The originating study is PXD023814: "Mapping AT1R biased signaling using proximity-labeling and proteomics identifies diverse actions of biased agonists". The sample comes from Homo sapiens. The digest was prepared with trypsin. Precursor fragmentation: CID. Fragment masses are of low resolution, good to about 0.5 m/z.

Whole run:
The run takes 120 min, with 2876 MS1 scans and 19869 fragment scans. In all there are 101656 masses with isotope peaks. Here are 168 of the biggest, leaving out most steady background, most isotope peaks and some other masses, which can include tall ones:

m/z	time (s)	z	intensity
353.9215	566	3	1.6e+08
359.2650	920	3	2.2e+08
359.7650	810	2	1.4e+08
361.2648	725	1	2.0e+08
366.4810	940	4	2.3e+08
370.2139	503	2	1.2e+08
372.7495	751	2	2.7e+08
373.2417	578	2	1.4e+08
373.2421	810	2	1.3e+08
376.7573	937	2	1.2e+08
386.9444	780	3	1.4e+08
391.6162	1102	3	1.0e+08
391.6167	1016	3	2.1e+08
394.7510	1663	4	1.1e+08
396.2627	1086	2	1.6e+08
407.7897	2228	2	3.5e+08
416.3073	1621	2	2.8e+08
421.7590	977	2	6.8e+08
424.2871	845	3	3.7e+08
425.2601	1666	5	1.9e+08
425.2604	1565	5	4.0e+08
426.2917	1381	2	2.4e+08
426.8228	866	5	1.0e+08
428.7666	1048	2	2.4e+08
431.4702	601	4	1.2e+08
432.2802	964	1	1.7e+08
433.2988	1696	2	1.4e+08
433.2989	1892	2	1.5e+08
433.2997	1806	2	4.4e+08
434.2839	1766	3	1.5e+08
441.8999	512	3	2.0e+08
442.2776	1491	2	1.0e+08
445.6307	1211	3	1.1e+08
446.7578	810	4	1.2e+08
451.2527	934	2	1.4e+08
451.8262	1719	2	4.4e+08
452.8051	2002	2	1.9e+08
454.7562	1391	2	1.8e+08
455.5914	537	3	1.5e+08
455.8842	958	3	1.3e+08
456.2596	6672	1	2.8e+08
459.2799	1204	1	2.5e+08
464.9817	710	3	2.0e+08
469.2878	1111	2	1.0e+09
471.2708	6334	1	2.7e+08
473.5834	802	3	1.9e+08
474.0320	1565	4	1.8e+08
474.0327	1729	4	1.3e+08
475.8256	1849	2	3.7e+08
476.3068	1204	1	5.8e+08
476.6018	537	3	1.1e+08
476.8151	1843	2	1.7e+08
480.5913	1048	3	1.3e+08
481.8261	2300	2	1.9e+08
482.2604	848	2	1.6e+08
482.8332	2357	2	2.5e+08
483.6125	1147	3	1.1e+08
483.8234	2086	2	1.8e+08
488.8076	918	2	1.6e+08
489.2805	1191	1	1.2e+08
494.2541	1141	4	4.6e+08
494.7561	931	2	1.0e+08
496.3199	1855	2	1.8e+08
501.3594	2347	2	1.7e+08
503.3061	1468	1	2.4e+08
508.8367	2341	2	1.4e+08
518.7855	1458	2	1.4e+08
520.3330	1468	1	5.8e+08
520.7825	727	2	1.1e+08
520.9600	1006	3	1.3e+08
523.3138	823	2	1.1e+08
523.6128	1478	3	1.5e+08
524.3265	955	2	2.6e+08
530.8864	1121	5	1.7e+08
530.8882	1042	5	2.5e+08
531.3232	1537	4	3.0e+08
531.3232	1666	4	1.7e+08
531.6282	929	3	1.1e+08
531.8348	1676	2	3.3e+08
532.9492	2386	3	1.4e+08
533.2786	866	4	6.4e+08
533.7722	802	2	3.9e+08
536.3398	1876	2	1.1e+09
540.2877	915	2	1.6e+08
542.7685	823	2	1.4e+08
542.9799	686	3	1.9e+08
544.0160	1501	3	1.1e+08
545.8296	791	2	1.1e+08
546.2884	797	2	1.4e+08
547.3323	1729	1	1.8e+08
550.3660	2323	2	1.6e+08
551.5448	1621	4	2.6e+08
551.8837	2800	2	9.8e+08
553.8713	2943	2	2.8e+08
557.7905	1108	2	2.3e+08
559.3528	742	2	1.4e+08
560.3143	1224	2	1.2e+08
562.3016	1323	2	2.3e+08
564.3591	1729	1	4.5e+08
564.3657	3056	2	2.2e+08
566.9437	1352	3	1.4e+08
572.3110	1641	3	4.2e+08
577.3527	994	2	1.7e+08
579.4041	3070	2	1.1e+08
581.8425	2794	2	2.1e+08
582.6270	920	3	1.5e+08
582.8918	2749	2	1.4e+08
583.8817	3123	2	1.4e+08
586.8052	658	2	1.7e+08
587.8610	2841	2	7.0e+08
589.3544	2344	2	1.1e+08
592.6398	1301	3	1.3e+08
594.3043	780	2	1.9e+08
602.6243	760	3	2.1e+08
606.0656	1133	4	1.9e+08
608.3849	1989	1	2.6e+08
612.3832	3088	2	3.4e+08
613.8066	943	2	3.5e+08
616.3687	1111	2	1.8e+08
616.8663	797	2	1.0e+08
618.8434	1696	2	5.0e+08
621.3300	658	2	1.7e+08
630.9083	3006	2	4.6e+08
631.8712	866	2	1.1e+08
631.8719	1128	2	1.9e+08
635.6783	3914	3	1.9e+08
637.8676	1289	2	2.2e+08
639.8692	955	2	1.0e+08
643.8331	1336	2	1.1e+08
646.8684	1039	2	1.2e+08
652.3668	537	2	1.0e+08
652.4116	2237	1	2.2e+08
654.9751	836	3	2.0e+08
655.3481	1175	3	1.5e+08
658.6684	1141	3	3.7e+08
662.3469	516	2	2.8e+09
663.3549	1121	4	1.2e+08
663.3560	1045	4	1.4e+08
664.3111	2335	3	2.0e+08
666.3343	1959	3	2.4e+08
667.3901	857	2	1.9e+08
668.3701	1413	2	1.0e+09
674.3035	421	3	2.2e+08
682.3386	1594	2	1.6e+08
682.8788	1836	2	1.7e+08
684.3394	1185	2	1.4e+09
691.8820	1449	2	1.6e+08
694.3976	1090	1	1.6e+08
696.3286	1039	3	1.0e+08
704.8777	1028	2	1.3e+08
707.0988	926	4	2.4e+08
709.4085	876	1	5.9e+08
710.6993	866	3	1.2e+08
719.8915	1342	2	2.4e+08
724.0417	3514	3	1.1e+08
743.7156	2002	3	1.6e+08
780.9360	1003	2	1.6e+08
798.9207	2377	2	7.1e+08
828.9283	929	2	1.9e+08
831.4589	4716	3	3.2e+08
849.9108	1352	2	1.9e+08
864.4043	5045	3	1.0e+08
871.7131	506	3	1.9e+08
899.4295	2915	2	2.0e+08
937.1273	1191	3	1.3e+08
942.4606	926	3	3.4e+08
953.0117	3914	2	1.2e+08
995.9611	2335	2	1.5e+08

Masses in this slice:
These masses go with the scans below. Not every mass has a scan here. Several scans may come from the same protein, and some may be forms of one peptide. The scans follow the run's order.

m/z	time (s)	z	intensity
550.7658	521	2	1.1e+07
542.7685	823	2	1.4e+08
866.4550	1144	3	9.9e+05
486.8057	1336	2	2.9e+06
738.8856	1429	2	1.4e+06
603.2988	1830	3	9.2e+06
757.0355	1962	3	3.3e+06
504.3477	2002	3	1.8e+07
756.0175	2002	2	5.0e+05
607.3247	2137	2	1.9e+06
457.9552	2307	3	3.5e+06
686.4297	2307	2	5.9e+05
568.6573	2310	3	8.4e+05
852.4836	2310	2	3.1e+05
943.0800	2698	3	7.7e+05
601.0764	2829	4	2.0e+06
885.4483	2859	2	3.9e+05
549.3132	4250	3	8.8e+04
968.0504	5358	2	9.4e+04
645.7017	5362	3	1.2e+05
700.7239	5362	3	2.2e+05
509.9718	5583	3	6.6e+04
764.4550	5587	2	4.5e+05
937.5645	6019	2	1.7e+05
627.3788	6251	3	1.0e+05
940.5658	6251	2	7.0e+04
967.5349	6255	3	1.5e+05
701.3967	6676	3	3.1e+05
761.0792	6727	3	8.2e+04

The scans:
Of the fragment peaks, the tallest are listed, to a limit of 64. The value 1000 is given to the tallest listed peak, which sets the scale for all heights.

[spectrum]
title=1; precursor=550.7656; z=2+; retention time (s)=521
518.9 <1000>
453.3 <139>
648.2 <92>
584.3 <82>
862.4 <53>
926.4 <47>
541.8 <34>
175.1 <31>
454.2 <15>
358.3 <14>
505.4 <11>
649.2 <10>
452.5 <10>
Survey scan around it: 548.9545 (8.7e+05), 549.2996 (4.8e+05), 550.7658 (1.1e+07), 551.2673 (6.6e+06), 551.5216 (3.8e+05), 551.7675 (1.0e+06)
Peak identities: 175.1 (y1+), 453.3 (y3+), 454.2 (y3+ isotope), 505.4 (a3+), 541.8 (p-H2O++), 648.2 (b4+), 649.2 (b4+ isotope), 926.4 (b6+)
Proposed peptides:
#1 (tmt)-M(ox)VGDYDR | 0.90
Source protein: Occludin (OCLN, Q16625)

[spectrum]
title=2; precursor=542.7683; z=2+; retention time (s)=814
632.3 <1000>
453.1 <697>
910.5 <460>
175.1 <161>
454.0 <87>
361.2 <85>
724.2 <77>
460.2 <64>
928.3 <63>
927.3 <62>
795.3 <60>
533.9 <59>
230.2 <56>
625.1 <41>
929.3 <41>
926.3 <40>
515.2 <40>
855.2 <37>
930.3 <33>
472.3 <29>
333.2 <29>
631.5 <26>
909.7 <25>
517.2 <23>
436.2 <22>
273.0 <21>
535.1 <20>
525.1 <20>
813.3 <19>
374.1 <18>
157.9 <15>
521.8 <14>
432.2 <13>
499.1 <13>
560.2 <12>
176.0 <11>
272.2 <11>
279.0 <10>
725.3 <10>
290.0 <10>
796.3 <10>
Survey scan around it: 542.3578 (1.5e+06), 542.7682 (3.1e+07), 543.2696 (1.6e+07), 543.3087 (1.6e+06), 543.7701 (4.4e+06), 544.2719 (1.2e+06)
Compared with scan 1, this peptide measures about 15.99 Da lighter. Recurring here: that scan's y1+ and y3+. Shifted by that mass: that scan's b4+ to 632.3, b6+ to 910.5.
Peak identities: 175.1 (y1+), 273.0 (y2-NH3+), 333.2 (a1+), 361.2 (b1+), 436.2 (y3-NH3+), 453.1 (y3+), 454.0 (y3+ isotope), 460.2 (b2+), 517.2 (b3+), 533.9 (p-H2O++), 625.1 (y5+), 632.3 (b4+), 724.2 (y6+), 725.3 (y6+ isotope), 795.3 (b5+), 796.3 (b5+ isotope), 910.5 (b6+)
Proposed peptides:
#1 (tmt)-MVGDYDR | 0.99
Source protein: Occludin (OCLN, Q16625)

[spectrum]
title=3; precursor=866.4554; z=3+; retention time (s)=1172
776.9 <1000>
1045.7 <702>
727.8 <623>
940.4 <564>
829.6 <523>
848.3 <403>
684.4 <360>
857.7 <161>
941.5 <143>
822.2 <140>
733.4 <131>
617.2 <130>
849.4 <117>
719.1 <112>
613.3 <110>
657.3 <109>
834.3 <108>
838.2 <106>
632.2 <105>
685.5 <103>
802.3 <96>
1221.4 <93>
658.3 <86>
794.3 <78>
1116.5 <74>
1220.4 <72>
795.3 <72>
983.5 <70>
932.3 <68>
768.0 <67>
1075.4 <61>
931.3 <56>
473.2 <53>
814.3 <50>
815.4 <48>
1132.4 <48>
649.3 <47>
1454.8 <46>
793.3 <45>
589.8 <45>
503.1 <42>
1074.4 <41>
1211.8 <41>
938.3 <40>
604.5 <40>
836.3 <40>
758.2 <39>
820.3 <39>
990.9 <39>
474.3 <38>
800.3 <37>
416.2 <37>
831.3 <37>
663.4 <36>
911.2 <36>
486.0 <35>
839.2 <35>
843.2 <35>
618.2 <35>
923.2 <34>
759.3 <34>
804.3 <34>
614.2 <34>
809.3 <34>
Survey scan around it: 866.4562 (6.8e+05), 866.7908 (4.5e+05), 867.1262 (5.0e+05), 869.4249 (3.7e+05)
Peak identities: 416.2 (b2+), 473.2 (y5+), 503.1 (b3+), 617.2 (y7+), 618.2 (y7+ isotope), 632.2 (b4+), 649.3 (y11++), 684.4 (y12++), 719.1 (b5+), 733.4 (y13++), 776.9 (y14++), 829.6 (b13++), 834.3 (y15++), 843.2 (y9+), 940.4 (y10+), 941.5 (y10+ isotope), 983.5 (y19++), 990.9 (b16++), 1045.7 (b9+), 1132.4 (b10+)
Proposed peptides:
#1 (tmt)-SVSESGPGDSPAK(tmt)PPEGSAGVAR | 0.99
Source protein: Caskin-1 (CASKIN1, Q8WXD9)

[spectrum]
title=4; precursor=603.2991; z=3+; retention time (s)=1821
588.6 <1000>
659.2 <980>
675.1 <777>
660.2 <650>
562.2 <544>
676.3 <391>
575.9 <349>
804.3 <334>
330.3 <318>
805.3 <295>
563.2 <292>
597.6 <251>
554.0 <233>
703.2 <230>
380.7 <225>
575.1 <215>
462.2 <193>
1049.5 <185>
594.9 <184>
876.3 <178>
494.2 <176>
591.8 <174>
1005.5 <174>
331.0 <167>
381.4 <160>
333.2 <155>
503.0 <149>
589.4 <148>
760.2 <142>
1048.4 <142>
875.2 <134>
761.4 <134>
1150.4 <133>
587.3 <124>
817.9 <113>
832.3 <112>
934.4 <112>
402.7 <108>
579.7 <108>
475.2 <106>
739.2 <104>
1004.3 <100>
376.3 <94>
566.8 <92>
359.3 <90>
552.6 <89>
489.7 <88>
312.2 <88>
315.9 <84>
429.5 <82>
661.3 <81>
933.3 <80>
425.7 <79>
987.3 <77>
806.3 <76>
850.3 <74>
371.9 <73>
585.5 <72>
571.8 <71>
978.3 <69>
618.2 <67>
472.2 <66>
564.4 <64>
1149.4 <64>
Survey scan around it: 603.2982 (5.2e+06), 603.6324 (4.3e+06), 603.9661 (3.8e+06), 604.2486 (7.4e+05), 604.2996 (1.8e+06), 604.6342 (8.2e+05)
Peak identities: 312.2 (y2+), 330.3 (y5++), 380.7 (y6++), 475.2 (y3+), 503.0 (y8++), 562.2 (y4+ or b3+), 575.1 (b8++), 659.2 (y5+), 760.2 (y6+), 804.3 (b5+), 875.2 (y7+), 933.3 (b6+), 987.3 (y8-NH3+), 1004.3 (y8+), 1048.4 (b7+), 1149.4 (b8+)
Proposed peptides:
#1 (tmt)-FANIEEDTPSYHR | 0.99
Source protein: Protein EFR3 homolog B (EFR3B, Q9Y2G0) (or a close relative)

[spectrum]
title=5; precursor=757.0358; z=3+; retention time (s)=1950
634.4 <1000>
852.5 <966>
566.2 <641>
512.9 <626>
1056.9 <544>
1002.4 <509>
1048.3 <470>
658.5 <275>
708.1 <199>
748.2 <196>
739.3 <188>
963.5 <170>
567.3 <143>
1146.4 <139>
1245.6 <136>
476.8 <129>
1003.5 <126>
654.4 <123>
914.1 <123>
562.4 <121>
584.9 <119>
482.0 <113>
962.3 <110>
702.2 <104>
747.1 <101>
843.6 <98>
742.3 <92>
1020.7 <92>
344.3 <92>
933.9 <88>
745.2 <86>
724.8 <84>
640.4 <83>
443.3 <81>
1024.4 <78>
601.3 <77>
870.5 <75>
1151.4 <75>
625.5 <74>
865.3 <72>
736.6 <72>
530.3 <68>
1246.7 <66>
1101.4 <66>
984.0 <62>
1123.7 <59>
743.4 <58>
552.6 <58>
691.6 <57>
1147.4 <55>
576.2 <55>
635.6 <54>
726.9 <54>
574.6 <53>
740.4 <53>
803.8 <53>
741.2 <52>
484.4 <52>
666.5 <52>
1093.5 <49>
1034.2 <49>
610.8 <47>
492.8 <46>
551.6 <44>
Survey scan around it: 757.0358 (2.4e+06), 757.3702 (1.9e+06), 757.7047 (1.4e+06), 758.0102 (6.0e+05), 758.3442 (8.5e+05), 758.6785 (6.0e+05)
Peak identities: 344.3 (b1+), 443.3 (b2+), 482.0 (y8++), 512.9 (b8++), 530.3 (b3+), 562.4 (b9++), 566.2 (y4+), 567.3 (y4+ isotope), 601.3 (b4+), 610.8 (b10++), 640.4 (b5-H2O+), 654.4 (b11++), 658.5 (b5+), 742.3 (b6-NH3+ or b13-H2O++), 843.6 (b15-H2O++), 852.5 (b15++), 865.3 (y7+), 914.1 (y17++), 933.9 (b16++), 962.3 (y8+), 963.5 (y18++), 1024.4 (b8+), 1048.3 (b18++), 1123.7 (b9+), 1146.4 (y10+), 1147.4 (y10+ isotope), 1245.6 (y11+), 1246.7 (y11+ isotope)
Proposed peptides:
#1 (tmt)-NVSAGTQDVPSPPSDYVER with a sodium ion in place of a proton (+21.982 Da) (unlocalised) | 0.90
Source protein: Occludin (OCLN, Q16625)

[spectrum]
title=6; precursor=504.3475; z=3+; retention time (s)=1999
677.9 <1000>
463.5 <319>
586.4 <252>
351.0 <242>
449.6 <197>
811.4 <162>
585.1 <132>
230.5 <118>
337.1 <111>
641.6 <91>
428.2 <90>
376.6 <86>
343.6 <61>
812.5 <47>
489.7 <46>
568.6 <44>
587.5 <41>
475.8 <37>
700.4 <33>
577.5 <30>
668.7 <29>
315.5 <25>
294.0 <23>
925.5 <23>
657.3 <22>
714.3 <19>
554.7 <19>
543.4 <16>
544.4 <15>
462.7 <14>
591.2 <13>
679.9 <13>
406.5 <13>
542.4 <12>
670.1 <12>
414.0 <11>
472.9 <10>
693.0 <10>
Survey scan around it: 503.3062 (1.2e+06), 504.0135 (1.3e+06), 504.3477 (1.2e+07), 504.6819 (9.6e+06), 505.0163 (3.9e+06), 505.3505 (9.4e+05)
Peak identities: 294.0 (y3++), 351.0 (b2++), 428.2 (b4++), 463.5 (b5++), 568.6 (b7++), 585.1 (y7++), 586.4 (y3+), 587.5 (y3+ isotope), 657.3 (y4+), 700.4 (b2+), 811.4 (y6+), 812.5 (y6+ isotope), 925.5 (b5+)
Proposed peptides:
#1 (tmt)-LK(tmt)PGAPLK(tmt) | 0.90

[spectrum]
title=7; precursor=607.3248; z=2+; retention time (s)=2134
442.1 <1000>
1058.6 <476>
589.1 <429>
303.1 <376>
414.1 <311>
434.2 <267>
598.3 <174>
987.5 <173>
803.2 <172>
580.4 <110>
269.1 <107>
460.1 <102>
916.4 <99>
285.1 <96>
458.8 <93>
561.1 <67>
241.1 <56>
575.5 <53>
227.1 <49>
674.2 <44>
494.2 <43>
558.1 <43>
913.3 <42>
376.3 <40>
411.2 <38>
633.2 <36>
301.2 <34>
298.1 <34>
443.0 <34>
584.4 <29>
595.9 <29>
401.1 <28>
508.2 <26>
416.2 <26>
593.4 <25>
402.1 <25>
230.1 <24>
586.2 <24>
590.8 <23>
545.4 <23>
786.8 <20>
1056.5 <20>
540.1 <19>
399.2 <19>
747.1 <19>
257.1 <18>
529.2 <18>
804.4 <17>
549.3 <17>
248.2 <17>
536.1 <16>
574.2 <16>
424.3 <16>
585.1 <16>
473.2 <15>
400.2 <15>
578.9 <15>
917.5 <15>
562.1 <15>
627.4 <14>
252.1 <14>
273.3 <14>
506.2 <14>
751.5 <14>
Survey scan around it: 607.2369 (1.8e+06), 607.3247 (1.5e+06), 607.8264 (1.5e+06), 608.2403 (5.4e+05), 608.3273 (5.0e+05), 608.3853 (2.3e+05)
Peak identities: 227.1 (y2+), 298.1 (y3+), 301.2 (b1+), 411.2 (y4+), 545.4 (b3+), 598.3 (p-H2O++), 674.2 (b4+), 803.2 (b5+), 804.4 (b5+ isotope), 913.3 (y8+), 916.4 (b6+), 917.5 (b6+ isotope), 987.5 (b7+), 1058.6 (b8+)
Proposed peptides:
#1 (tmt)-APFEEIAAH | 0.99
Source protein: Protein EFR3 homolog B (EFR3B, Q9Y2G0)

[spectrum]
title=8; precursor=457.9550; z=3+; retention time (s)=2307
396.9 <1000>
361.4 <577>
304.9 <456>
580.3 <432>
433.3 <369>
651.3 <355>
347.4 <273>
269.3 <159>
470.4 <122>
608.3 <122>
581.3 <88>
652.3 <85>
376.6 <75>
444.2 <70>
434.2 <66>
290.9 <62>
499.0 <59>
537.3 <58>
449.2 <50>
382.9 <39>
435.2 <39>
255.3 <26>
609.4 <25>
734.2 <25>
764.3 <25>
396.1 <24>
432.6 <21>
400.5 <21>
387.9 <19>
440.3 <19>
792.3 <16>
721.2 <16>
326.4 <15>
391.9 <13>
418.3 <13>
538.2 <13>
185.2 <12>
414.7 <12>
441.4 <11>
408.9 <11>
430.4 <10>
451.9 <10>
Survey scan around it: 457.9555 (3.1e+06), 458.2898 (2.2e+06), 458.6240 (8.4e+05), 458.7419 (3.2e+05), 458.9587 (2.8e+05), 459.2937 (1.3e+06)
Peak identities: 269.3 (b3++), 290.9 (y3++), 304.9 (b4++), 361.4 (b5++), 382.9 (y5++), 396.9 (b6++), 433.3 (y2+), 434.2 (y2+ isotope), 470.4 (b7++), 499.0 (b8++), 537.3 (b3+), 538.2 (b3+ isotope), 580.3 (y3+), 581.3 (y3+ isotope), 608.3 (b4+), 609.4 (b4+ isotope), 651.3 (y4+), 652.3 (y4+ isotope), 764.3 (y5+)
Proposed peptides:
#1 (tmt)-LGHAIAFGK(tmt) | 0.99
Source protein: Lanosterol 14-alpha demethylase (CYP51A1, Q16850)

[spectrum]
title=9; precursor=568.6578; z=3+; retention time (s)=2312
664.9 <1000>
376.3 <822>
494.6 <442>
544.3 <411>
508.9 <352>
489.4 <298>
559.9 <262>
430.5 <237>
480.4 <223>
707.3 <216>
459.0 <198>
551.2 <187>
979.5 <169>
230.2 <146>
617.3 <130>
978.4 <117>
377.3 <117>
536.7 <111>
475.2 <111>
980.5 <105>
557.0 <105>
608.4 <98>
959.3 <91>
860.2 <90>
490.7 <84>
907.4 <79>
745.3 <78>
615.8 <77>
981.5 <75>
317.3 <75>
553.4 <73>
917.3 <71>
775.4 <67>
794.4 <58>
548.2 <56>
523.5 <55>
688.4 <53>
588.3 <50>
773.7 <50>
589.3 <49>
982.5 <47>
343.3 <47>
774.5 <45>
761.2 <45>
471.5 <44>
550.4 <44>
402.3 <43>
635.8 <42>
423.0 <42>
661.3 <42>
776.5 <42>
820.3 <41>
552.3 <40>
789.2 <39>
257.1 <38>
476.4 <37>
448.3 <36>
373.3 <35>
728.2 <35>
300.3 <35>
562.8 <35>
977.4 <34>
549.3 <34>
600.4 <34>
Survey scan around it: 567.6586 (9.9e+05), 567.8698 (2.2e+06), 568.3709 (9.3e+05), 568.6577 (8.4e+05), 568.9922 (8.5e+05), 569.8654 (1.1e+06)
Peak identities: 376.3 (y1+), 377.3 (y1+ isotope), 430.5 (b6++), 480.4 (b7++), 489.4 (y2+), 508.9 (b8++), 544.3 (b9++), 608.4 (b10++), 615.8 (y10++), 617.3 (y3+), 664.9 (b11++), 688.4 (y4+), 745.3 (y5+), 789.2 (b5+), 860.2 (b6+), 959.3 (b7+)
Proposed peptides:
#1 (tmt)-EDSVEAVGAQLK(tmt) | 0.99
Source protein: Phosphatidylinositol 3-kinase regulatory subunit beta (PIK3R2, O00459)

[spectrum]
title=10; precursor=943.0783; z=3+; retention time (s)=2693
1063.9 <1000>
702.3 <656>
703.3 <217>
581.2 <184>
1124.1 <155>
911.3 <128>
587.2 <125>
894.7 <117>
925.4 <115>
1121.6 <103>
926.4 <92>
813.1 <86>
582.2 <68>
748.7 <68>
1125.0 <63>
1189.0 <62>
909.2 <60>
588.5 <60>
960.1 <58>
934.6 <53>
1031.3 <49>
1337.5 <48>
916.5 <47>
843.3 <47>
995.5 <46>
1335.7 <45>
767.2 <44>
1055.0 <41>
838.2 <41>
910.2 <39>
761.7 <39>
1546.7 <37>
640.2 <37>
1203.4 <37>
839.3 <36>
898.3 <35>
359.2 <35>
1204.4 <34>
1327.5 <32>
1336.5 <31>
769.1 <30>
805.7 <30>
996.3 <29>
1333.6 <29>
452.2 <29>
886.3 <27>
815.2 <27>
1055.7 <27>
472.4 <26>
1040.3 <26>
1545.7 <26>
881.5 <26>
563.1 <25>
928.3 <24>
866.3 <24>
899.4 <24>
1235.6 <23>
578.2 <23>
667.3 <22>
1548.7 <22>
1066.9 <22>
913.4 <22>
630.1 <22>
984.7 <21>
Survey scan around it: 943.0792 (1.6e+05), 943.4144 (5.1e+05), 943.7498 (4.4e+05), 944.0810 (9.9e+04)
Peak identities: 359.2 (b1+), 452.2 (y3+), 472.4 (b2+), 581.2 (y4+), 582.2 (y4+ isotope), 587.2 (b3+), 702.3 (b4+), 703.3 (b4+ isotope), 767.2 (y6+), 813.1 (b11++), 838.2 (y7+), 894.7 (b12++ or y15-H2O++), 909.2 (y8+), 910.2 (y8+ isotope), 960.1 (b13++), 995.5 (b14++), 1040.3 (y9+), 1063.9 (y17++), 1124.1 (b17++), 1203.4 (y10+), 1204.4 (y10+ isotope), 1548.7 (y13+)
Proposed peptides:
#1 (tmt)-ELDDYREESEEYMAAADEYNR | 0.99
Source protein: Occludin (OCLN, Q16625)

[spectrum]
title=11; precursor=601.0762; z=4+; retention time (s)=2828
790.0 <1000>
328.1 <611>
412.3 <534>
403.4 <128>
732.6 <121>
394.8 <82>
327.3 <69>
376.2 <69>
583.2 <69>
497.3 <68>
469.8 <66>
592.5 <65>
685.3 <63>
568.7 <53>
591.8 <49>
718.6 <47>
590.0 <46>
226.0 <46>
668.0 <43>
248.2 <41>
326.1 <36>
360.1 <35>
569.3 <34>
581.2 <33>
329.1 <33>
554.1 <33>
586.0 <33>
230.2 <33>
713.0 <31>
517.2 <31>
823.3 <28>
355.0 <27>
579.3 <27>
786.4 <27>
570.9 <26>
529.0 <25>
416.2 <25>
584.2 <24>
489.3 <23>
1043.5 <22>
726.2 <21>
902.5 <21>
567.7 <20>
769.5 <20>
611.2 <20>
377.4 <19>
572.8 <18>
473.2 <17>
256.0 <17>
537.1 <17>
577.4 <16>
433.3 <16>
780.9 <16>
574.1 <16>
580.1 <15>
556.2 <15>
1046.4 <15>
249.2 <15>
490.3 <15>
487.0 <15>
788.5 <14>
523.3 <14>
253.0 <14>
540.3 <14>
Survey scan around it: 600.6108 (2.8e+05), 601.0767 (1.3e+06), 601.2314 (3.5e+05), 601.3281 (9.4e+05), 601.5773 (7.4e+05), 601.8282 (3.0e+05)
Peak identities: nothing assigned
Proposed peptides: no confident match

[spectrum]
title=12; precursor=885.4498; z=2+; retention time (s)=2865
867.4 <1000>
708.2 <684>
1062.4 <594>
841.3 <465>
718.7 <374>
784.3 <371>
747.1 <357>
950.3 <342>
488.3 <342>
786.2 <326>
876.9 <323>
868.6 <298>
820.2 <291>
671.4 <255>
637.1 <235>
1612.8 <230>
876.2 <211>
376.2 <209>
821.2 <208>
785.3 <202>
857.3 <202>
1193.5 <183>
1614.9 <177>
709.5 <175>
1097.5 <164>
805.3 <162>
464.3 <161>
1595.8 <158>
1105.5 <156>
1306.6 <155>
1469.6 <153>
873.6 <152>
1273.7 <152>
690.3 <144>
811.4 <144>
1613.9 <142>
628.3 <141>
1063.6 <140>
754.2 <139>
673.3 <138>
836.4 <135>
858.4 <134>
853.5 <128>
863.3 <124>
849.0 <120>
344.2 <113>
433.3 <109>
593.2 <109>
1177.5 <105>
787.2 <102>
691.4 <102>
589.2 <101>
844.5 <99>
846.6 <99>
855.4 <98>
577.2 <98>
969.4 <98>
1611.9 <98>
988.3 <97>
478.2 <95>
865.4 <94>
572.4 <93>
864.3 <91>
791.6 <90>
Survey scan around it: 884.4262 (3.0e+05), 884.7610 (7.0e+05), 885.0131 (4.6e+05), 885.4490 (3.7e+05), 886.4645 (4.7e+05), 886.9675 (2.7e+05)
Peak identities: 464.3 (b2+), 589.2 (y9++), 593.2 (b3+), 673.3 (y5+), 690.3 (b4-H2O+), 708.2 (b4+), 820.2 (y6+), 876.2 (p-H2O++), 950.3 (b6+), 1062.4 (y8+), 1063.6 (y8+ isotope), 1097.5 (b7+), 1177.5 (y9+), 1306.6 (y10+), 1469.6 (y11+), 1595.8 (b11+)
Proposed peptides:
#1 (tmt)-AYEDLEFQQLER | 0.99
Source protein: Pleckstrin homology-like domain family B member 3 (PHLDB3, Q6NSJ2)

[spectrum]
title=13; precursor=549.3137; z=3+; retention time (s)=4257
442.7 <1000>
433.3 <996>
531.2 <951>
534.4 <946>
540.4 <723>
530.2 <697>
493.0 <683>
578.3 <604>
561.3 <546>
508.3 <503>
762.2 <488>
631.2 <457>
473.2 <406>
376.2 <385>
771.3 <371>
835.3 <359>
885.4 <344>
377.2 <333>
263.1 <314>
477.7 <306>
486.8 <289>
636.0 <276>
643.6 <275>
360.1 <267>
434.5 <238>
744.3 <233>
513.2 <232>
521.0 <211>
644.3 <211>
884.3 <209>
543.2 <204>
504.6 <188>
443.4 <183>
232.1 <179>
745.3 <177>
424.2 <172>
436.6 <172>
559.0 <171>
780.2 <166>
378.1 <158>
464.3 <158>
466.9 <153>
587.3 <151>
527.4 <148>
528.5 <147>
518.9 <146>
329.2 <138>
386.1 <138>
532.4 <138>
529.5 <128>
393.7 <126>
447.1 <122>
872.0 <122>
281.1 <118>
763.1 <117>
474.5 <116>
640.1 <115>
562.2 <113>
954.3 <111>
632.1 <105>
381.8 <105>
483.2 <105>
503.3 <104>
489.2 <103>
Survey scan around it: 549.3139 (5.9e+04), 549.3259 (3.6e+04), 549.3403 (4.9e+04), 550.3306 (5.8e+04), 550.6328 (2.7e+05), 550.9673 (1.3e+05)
Peak identities: 232.1 (y2+), 360.1 (y3+), 381.8 (y7++), 442.7 (b7++), 473.2 (y4+), 483.2 (b3-NH3+), 508.3 (b8++), 513.2 (y5-NH3+), 530.2 (y5+), 559.0 (b9++), 578.3 (b10-H2O++), 587.3 (b10++), 631.2 (y6+), 632.1 (y6+ isotope), 644.3 (b11++), 762.2 (y7+), 763.1 (y7+ isotope), 771.3 (b6+)
Proposed peptides:
#1 (tmt)-GNVASLIMTGLQGR | 0.99
Source protein: Plexin-A2 (PLXNA2, O75051)

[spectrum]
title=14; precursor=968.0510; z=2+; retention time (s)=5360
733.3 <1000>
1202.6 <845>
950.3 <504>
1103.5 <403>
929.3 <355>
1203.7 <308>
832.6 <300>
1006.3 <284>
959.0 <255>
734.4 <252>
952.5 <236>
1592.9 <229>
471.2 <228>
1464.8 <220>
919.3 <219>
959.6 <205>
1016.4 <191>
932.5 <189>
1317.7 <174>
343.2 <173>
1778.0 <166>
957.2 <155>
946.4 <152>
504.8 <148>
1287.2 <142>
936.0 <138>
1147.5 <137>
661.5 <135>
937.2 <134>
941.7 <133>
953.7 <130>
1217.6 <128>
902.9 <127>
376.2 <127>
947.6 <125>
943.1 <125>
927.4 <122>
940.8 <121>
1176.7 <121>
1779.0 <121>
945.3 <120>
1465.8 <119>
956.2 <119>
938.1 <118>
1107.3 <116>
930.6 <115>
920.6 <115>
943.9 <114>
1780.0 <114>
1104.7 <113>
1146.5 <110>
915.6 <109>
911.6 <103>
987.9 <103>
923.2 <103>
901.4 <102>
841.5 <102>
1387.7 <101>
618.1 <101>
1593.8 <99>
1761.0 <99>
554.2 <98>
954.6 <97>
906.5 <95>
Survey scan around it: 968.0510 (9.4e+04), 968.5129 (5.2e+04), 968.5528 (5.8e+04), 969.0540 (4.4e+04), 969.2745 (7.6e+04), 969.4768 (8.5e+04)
Peak identities: 343.2 (b1+), 471.2 (b2+), 618.1 (b3+), 661.5 (y5+), 733.3 (b4+), 734.4 (b4+ isotope), 832.6 (y7+ or b5+), 901.4 (b6-H2O+), 919.3 (b6+), 929.3 (y8+), 959.0 (p-H2O++), 1006.3 (b7+), 1016.4 (y9+), 1103.5 (y10+), 1104.7 (y10+ isotope), 1202.6 (y11+), 1203.7 (y11+ isotope), 1217.6 (b9+), 1317.7 (y12+), 1387.7 (b11+), 1464.8 (y13+), 1465.8 (y13+ isotope), 1592.9 (y14+), 1593.8 (y14+ isotope), 1761.0 (b14+)
Proposed peptides:
#1 (tmt)-LQFDVSSPNGILLFR | 0.99
Source protein: Exportin-7 (XPO7, Q9UIA9)

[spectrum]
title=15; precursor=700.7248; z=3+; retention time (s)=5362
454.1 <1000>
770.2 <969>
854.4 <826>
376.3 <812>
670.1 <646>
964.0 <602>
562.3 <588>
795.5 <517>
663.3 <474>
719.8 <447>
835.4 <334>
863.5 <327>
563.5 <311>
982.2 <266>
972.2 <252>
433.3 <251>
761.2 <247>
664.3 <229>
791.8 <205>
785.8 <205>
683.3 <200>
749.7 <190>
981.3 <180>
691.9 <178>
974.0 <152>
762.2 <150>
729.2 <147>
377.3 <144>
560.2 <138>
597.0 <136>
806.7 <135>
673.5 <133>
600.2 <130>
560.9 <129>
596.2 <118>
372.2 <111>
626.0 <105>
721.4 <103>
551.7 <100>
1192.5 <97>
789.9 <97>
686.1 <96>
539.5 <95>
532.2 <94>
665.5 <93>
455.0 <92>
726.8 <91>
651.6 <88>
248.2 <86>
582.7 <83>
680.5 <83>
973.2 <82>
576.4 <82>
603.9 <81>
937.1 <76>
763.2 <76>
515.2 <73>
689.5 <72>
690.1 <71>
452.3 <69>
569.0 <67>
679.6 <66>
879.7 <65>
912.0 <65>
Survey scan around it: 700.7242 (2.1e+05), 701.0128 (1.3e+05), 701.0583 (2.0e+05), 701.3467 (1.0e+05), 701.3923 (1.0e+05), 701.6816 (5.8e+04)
Peak identities: 376.3 (y1+), 560.2 (y7++), 562.3 (y2+), 596.2 (b8++), 663.3 (y3+), 664.3 (y3+ isotope), 670.1 (b9++), 690.1 (y9++), 719.8 (b10++), 721.4 (b4+), 770.2 (b11++), 981.3 (b6+)
Proposed peptides:
#1 (tmt)-FTNEPYPLFVTWK(tmt) | 0.99
Source protein: Nuclear protein AMMECR1 (AMMECR1, Q9Y4X0)

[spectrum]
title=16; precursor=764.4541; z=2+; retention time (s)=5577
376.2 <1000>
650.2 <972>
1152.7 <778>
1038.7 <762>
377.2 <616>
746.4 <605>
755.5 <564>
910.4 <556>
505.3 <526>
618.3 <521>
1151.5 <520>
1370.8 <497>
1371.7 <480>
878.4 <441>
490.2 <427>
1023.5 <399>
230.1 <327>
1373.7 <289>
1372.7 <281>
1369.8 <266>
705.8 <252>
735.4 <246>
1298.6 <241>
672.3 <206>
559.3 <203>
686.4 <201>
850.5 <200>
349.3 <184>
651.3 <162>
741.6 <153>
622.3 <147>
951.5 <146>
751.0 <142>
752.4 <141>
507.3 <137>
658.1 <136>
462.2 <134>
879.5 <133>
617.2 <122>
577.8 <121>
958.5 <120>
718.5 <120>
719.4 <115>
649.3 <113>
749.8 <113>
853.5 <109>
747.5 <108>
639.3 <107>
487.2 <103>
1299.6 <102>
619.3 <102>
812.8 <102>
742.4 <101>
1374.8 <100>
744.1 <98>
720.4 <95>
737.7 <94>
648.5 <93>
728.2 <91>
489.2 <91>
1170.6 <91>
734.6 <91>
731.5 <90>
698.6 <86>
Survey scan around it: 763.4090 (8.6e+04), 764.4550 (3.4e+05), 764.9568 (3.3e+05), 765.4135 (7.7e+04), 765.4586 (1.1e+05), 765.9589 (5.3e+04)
Peak identities: 349.3 (a1+), 376.2 (y1+), 462.2 (a2+), 487.2 (y2-H2O+), 490.2 (b2+), 505.3 (y2+), 618.3 (y3+), 619.3 (y3+ isotope), 622.3 (a3+), 650.2 (b3+), 651.3 (b3+ isotope), 755.5 (p-H2O++), 878.4 (y5+), 879.5 (y5+ isotope), 910.4 (b5+), 1023.5 (b6+), 1038.7 (y6+), 1151.5 (y7+), 1152.7 (b7+)
Proposed peptides:
#1 (tmt)-FLC(cam)IFLEK(tmt) | 0.99
Source protein: DNA-dependent protein kinase catalytic subunit (PRKDC, P78527)

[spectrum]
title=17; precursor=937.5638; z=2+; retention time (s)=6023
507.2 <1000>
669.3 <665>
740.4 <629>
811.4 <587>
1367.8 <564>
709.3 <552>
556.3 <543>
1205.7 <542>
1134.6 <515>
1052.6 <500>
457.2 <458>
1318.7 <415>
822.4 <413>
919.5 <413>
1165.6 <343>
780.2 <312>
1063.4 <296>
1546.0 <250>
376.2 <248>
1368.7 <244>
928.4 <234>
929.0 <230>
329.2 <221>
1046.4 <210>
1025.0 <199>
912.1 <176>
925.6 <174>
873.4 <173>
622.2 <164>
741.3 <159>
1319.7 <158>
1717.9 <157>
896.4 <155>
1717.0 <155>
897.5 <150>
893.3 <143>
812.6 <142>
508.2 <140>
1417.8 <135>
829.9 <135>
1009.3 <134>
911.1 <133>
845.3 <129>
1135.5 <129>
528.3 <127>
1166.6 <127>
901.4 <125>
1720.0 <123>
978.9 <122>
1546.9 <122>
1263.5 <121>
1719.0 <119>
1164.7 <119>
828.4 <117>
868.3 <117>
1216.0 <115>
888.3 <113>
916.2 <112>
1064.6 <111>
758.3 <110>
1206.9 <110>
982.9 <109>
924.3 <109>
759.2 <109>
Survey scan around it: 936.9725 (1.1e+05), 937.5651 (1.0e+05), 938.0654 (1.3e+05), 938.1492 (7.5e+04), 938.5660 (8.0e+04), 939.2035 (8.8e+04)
Peak identities: 329.2 (b1+), 376.2 (y1+), 457.2 (b2+), 507.2 (y2+), 508.2 (y2+ isotope), 528.3 (a3+), 556.3 (b3+), 622.2 (y3+), 669.3 (b4+), 709.3 (y4+), 740.4 (b5+), 741.3 (b5+ isotope), 811.4 (b6+), 822.4 (y5+), 928.4 (p-H2O++), 1052.6 (b8+), 1063.4 (y7+), 1064.6 (y7+ isotope), 1134.6 (y8+), 1135.5 (y8+ isotope), 1165.6 (b9+), 1166.6 (b9+ isotope), 1205.7 (y9+), 1206.9 (y9+ isotope), 1318.7 (y10+), 1319.7 (y10+ isotope), 1367.8 (b11+), 1368.7 (b11+ isotope), 1417.8 (y11+), 1546.0 (y12+), 1546.9 (y12+ isotope)
Proposed peptides:
#1 (tmt)-VQVLAAQLLSDMK(tmt) | 0.99
Source protein: MTOR-associated protein MEAK7 (MEAK7, Q6P9B6)

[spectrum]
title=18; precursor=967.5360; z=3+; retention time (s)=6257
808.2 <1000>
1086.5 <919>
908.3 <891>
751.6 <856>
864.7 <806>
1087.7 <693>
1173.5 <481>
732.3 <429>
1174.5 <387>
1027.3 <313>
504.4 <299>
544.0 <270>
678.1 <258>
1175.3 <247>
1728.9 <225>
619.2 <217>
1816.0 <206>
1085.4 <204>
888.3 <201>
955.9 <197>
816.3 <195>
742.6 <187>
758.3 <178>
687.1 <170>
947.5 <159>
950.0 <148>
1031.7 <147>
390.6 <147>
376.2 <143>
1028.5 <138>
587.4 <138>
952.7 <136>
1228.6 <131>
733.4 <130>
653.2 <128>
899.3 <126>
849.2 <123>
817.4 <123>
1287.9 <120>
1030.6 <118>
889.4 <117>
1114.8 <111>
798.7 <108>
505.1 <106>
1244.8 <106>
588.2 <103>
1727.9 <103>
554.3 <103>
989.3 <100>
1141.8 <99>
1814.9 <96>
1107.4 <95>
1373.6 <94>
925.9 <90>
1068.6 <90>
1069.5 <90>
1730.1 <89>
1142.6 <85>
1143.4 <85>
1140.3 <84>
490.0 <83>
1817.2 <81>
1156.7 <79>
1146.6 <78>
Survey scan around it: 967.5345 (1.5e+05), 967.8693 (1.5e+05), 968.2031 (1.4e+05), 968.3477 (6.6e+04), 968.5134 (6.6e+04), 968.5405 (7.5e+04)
Peak identities: 376.2 (y1+), 544.0 (y8++), 587.4 (y9++), 619.2 (y3+), 653.2 (b3+), 732.3 (y4+), 733.4 (y4+ isotope), 751.6 (b10++), 808.2 (b11++), 816.3 (b4+), 817.4 (b4+ isotope), 864.7 (b12++), 908.3 (b13++), 947.5 (b14-H2O++), 1027.3 (b6+), 1028.5 (b6+ isotope), 1068.6 (y8-H2O+), 1085.4 (b17++), 1086.5 (y8+), 1107.4 (b7-NH3+), 1141.8 (b18++), 1156.7 (y9-NH3+), 1173.5 (y9+), 1174.5 (y9+ isotope), 1727.9 (b12+), 1814.9 (b13+)
Proposed peptides:
#1 (tmt)-FIYYPNPTFELLSPTGVLDQK(tmt) | 0.99
Source protein: Plexin-A2 (PLXNA2, O75051)

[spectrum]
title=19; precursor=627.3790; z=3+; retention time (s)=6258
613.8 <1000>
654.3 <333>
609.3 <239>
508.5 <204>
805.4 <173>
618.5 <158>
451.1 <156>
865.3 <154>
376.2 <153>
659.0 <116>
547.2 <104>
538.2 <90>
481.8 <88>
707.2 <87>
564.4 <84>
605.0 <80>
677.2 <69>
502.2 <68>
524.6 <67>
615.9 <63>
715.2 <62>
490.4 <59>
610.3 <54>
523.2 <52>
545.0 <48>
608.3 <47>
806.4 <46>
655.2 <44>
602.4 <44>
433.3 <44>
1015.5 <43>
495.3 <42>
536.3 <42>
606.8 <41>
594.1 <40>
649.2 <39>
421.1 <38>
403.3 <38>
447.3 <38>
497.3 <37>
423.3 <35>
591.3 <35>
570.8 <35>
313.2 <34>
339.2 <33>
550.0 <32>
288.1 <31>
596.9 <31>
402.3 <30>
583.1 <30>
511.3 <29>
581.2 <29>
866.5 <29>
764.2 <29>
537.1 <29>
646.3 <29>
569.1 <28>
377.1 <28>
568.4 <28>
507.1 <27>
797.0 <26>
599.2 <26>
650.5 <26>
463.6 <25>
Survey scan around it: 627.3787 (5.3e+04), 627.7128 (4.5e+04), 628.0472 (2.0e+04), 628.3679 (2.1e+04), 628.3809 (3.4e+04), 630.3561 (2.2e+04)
Peak identities: 288.1 (y2+), 376.2 (b5++), 451.1 (y3+), 481.8 (b7++), 508.5 (y8++), 538.2 (b8++), 547.2 (y4-NH3+), 564.4 (y4+), 613.8 (y10++), 654.3 (b4+), 655.2 (b4+ isotope), 659.0 (b10++), 805.4 (y6+), 806.4 (y6+ isotope), 865.3 (b6+), 866.5 (b6+ isotope), 1015.5 (y8+)
Proposed peptides:
#1 (tmt)-LPDVPNPLQILYIR | 0.99
Source protein: FAD synthase (FLAD1, Q8NFF5)

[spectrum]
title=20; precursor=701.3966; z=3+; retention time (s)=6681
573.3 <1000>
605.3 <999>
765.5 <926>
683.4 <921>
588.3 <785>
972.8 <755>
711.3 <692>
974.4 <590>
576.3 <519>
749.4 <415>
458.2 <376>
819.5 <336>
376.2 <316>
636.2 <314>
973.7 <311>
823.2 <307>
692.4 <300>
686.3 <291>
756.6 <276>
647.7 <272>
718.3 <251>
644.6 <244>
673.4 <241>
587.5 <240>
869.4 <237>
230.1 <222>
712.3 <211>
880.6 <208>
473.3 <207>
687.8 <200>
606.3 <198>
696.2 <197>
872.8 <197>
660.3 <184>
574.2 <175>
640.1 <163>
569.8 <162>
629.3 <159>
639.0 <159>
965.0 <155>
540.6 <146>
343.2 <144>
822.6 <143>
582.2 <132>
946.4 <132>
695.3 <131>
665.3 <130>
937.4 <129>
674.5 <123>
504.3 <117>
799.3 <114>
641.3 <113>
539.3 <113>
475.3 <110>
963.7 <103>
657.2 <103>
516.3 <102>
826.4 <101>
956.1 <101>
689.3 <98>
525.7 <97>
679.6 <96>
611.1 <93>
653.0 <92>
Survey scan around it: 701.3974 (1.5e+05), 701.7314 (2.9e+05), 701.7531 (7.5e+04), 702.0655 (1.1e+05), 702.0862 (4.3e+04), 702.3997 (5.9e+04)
Peak identities: 343.2 (b1+), 376.2 (y1+), 458.2 (b2+), 539.3 (y2+), 573.3 (b3+), 574.2 (b3+ isotope), 588.3 (y8++), 686.3 (b4+), 695.3 (p-H2O+++), 711.3 (y4+), 712.3 (y4+ isotope), 765.5 (y11++), 823.2 (y12++), 880.6 (y13++)
Proposed peptides:
#1 (tmt)-IDDILQTLLDATYK(tmt), carrying a sodium ion in place of a proton (+21.982 Da) at an undetermined site | 0.90
Source protein: Lanosterol 14-alpha demethylase (CYP51A1, Q16850)

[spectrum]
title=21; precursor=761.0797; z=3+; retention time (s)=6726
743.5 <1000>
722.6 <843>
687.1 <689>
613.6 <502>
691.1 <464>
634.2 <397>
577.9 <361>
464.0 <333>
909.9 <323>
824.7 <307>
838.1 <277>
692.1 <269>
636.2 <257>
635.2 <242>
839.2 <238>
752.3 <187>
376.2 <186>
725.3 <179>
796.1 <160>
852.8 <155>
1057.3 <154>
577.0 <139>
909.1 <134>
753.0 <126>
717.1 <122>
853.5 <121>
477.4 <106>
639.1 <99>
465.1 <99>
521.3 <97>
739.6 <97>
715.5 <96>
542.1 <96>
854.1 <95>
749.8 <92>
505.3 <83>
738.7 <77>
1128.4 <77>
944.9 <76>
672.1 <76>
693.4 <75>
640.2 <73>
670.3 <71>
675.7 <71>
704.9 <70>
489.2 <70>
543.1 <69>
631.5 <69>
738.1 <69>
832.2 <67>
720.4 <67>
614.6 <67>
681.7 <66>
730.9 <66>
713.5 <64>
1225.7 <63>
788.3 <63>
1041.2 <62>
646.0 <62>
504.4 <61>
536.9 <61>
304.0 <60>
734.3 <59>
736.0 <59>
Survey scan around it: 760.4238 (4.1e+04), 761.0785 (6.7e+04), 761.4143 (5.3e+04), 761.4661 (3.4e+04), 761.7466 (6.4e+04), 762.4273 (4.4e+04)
Peak identities: 304.0 (y2+), 464.0 (y3+), 465.1 (y3+ isotope), 521.3 (b8++), 542.1 (b3+), 577.0 (y4+), 577.9 (b9++), 613.6 (b10++), 634.2 (y5+), 687.1 (b11++), 691.1 (y6+), 692.1 (y6+ isotope), 713.5 (b12-H2O++), 722.6 (b12++), 796.1 (b13++), 824.7 (b14++), 838.1 (y7+), 852.8 (b15++), 909.1 (y8+), 909.9 (b16++), 1225.7 (b10+)
Proposed peptides:
#1 (tmt)-QLASGLLELAFAFGGLC(cam)ER | 0.90
Source protein: DNA-dependent protein kinase catalytic subunit (PRKDC, P78527)

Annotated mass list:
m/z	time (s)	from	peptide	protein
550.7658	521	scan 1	(tmt)-M(ox)VGDYDR	OCLN
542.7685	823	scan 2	(tmt)-MVGDYDR	OCLN
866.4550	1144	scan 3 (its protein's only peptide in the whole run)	(tmt)-SVSESGPGDSPAK(tmt)PPEGSAGVAR	CASKIN1 (rests on one peptide)
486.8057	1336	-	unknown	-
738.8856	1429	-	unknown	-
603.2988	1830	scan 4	(tmt)-FANIEEDTPSYHR	EFR3B (or a close relative)
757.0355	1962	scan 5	(tmt)-NVSAGTQDVPSPPSDYVER and a sodium ion in place of a proton (+21.982 Da), position not fixed by the fragments	OCLN
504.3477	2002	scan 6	(tmt)-LK(tmt)PGAPLK(tmt)	-
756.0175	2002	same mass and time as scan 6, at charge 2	(tmt)-LK(tmt)PGAPLK(tmt)	-
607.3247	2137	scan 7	(tmt)-APFEEIAAH	EFR3B
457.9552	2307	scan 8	(tmt)-LGHAIAFGK(tmt)	CYP51A1
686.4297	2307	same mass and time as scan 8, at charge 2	(tmt)-LGHAIAFGK(tmt)	CYP51A1
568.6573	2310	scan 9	(tmt)-EDSVEAVGAQLK(tmt)	PIK3R2
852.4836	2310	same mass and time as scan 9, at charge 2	(tmt)-EDSVEAVGAQLK(tmt)	PIK3R2
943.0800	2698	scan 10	(tmt)-ELDDYREESEEYMAAADEYNR	OCLN
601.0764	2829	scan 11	unknown	-
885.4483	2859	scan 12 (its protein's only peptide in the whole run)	(tmt)-AYEDLEFQQLER	PHLDB3 (rests on one peptide)
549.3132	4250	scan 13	(tmt)-GNVASLIMTGLQGR	PLXNA2
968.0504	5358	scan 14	(tmt)-LQFDVSSPNGILLFR	XPO7
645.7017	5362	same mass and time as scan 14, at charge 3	(tmt)-LQFDVSSPNGILLFR	XPO7
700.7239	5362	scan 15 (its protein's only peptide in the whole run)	(tmt)-FTNEPYPLFVTWK(tmt)	AMMECR1 (rests on one peptide)
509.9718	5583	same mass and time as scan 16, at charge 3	(tmt)-FLC(cam)IFLEK(tmt)	PRKDC
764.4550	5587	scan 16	(tmt)-FLC(cam)IFLEK(tmt)	PRKDC
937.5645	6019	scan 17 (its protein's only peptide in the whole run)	(tmt)-VQVLAAQLLSDMK(tmt)	MEAK7 (rests on one peptide)
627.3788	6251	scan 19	(tmt)-LPDVPNPLQILYIR	FLAD1
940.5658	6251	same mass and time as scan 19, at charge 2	(tmt)-LPDVPNPLQILYIR	FLAD1
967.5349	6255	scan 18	(tmt)-FIYYPNPTFELLSPTGVLDQK(tmt)	PLXNA2
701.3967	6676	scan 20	(tmt)-IDDILQTLLDATYK(tmt) plus a sodium ion in place of a proton (+21.982 Da), site not determined	CYP51A1
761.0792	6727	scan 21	(tmt)-QLASGLLELAFAFGGLC(cam)ER	PRKDC

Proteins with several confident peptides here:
- Scans 1, 2, 5 and 10: 3 peptides of Occludin (OCLN, Q16625). These scans cover residues 300-318, 463-483 and 513-519 of its 522 residues.
- Scans 4 and 7: 2 peptides of Protein EFR3 homolog B (EFR3B, Q9Y2G0). These scans cover residues 125-137 and 754-762 of its 817 residues. 1 of the peptides could also come from a close relative.
- Scans 8 and 20: 2 peptides of Lanosterol 14-alpha demethylase (CYP51A1, Q16850). These scans cover residues 77-85 and 284-297 of its 509 residues.
- Scans 13 and 18: 2 peptides of Plexin-A2 (PLXNA2, O75051). These scans cover residues 1137-1157 and 1384-1397 of its 1894 residues.
- Scans 16 and 21: 2 peptides of DNA-dependent protein kinase catalytic subunit (PRKDC, P78527). These scans cover residues 88-95 and 1509-1527 of its 4128 residues.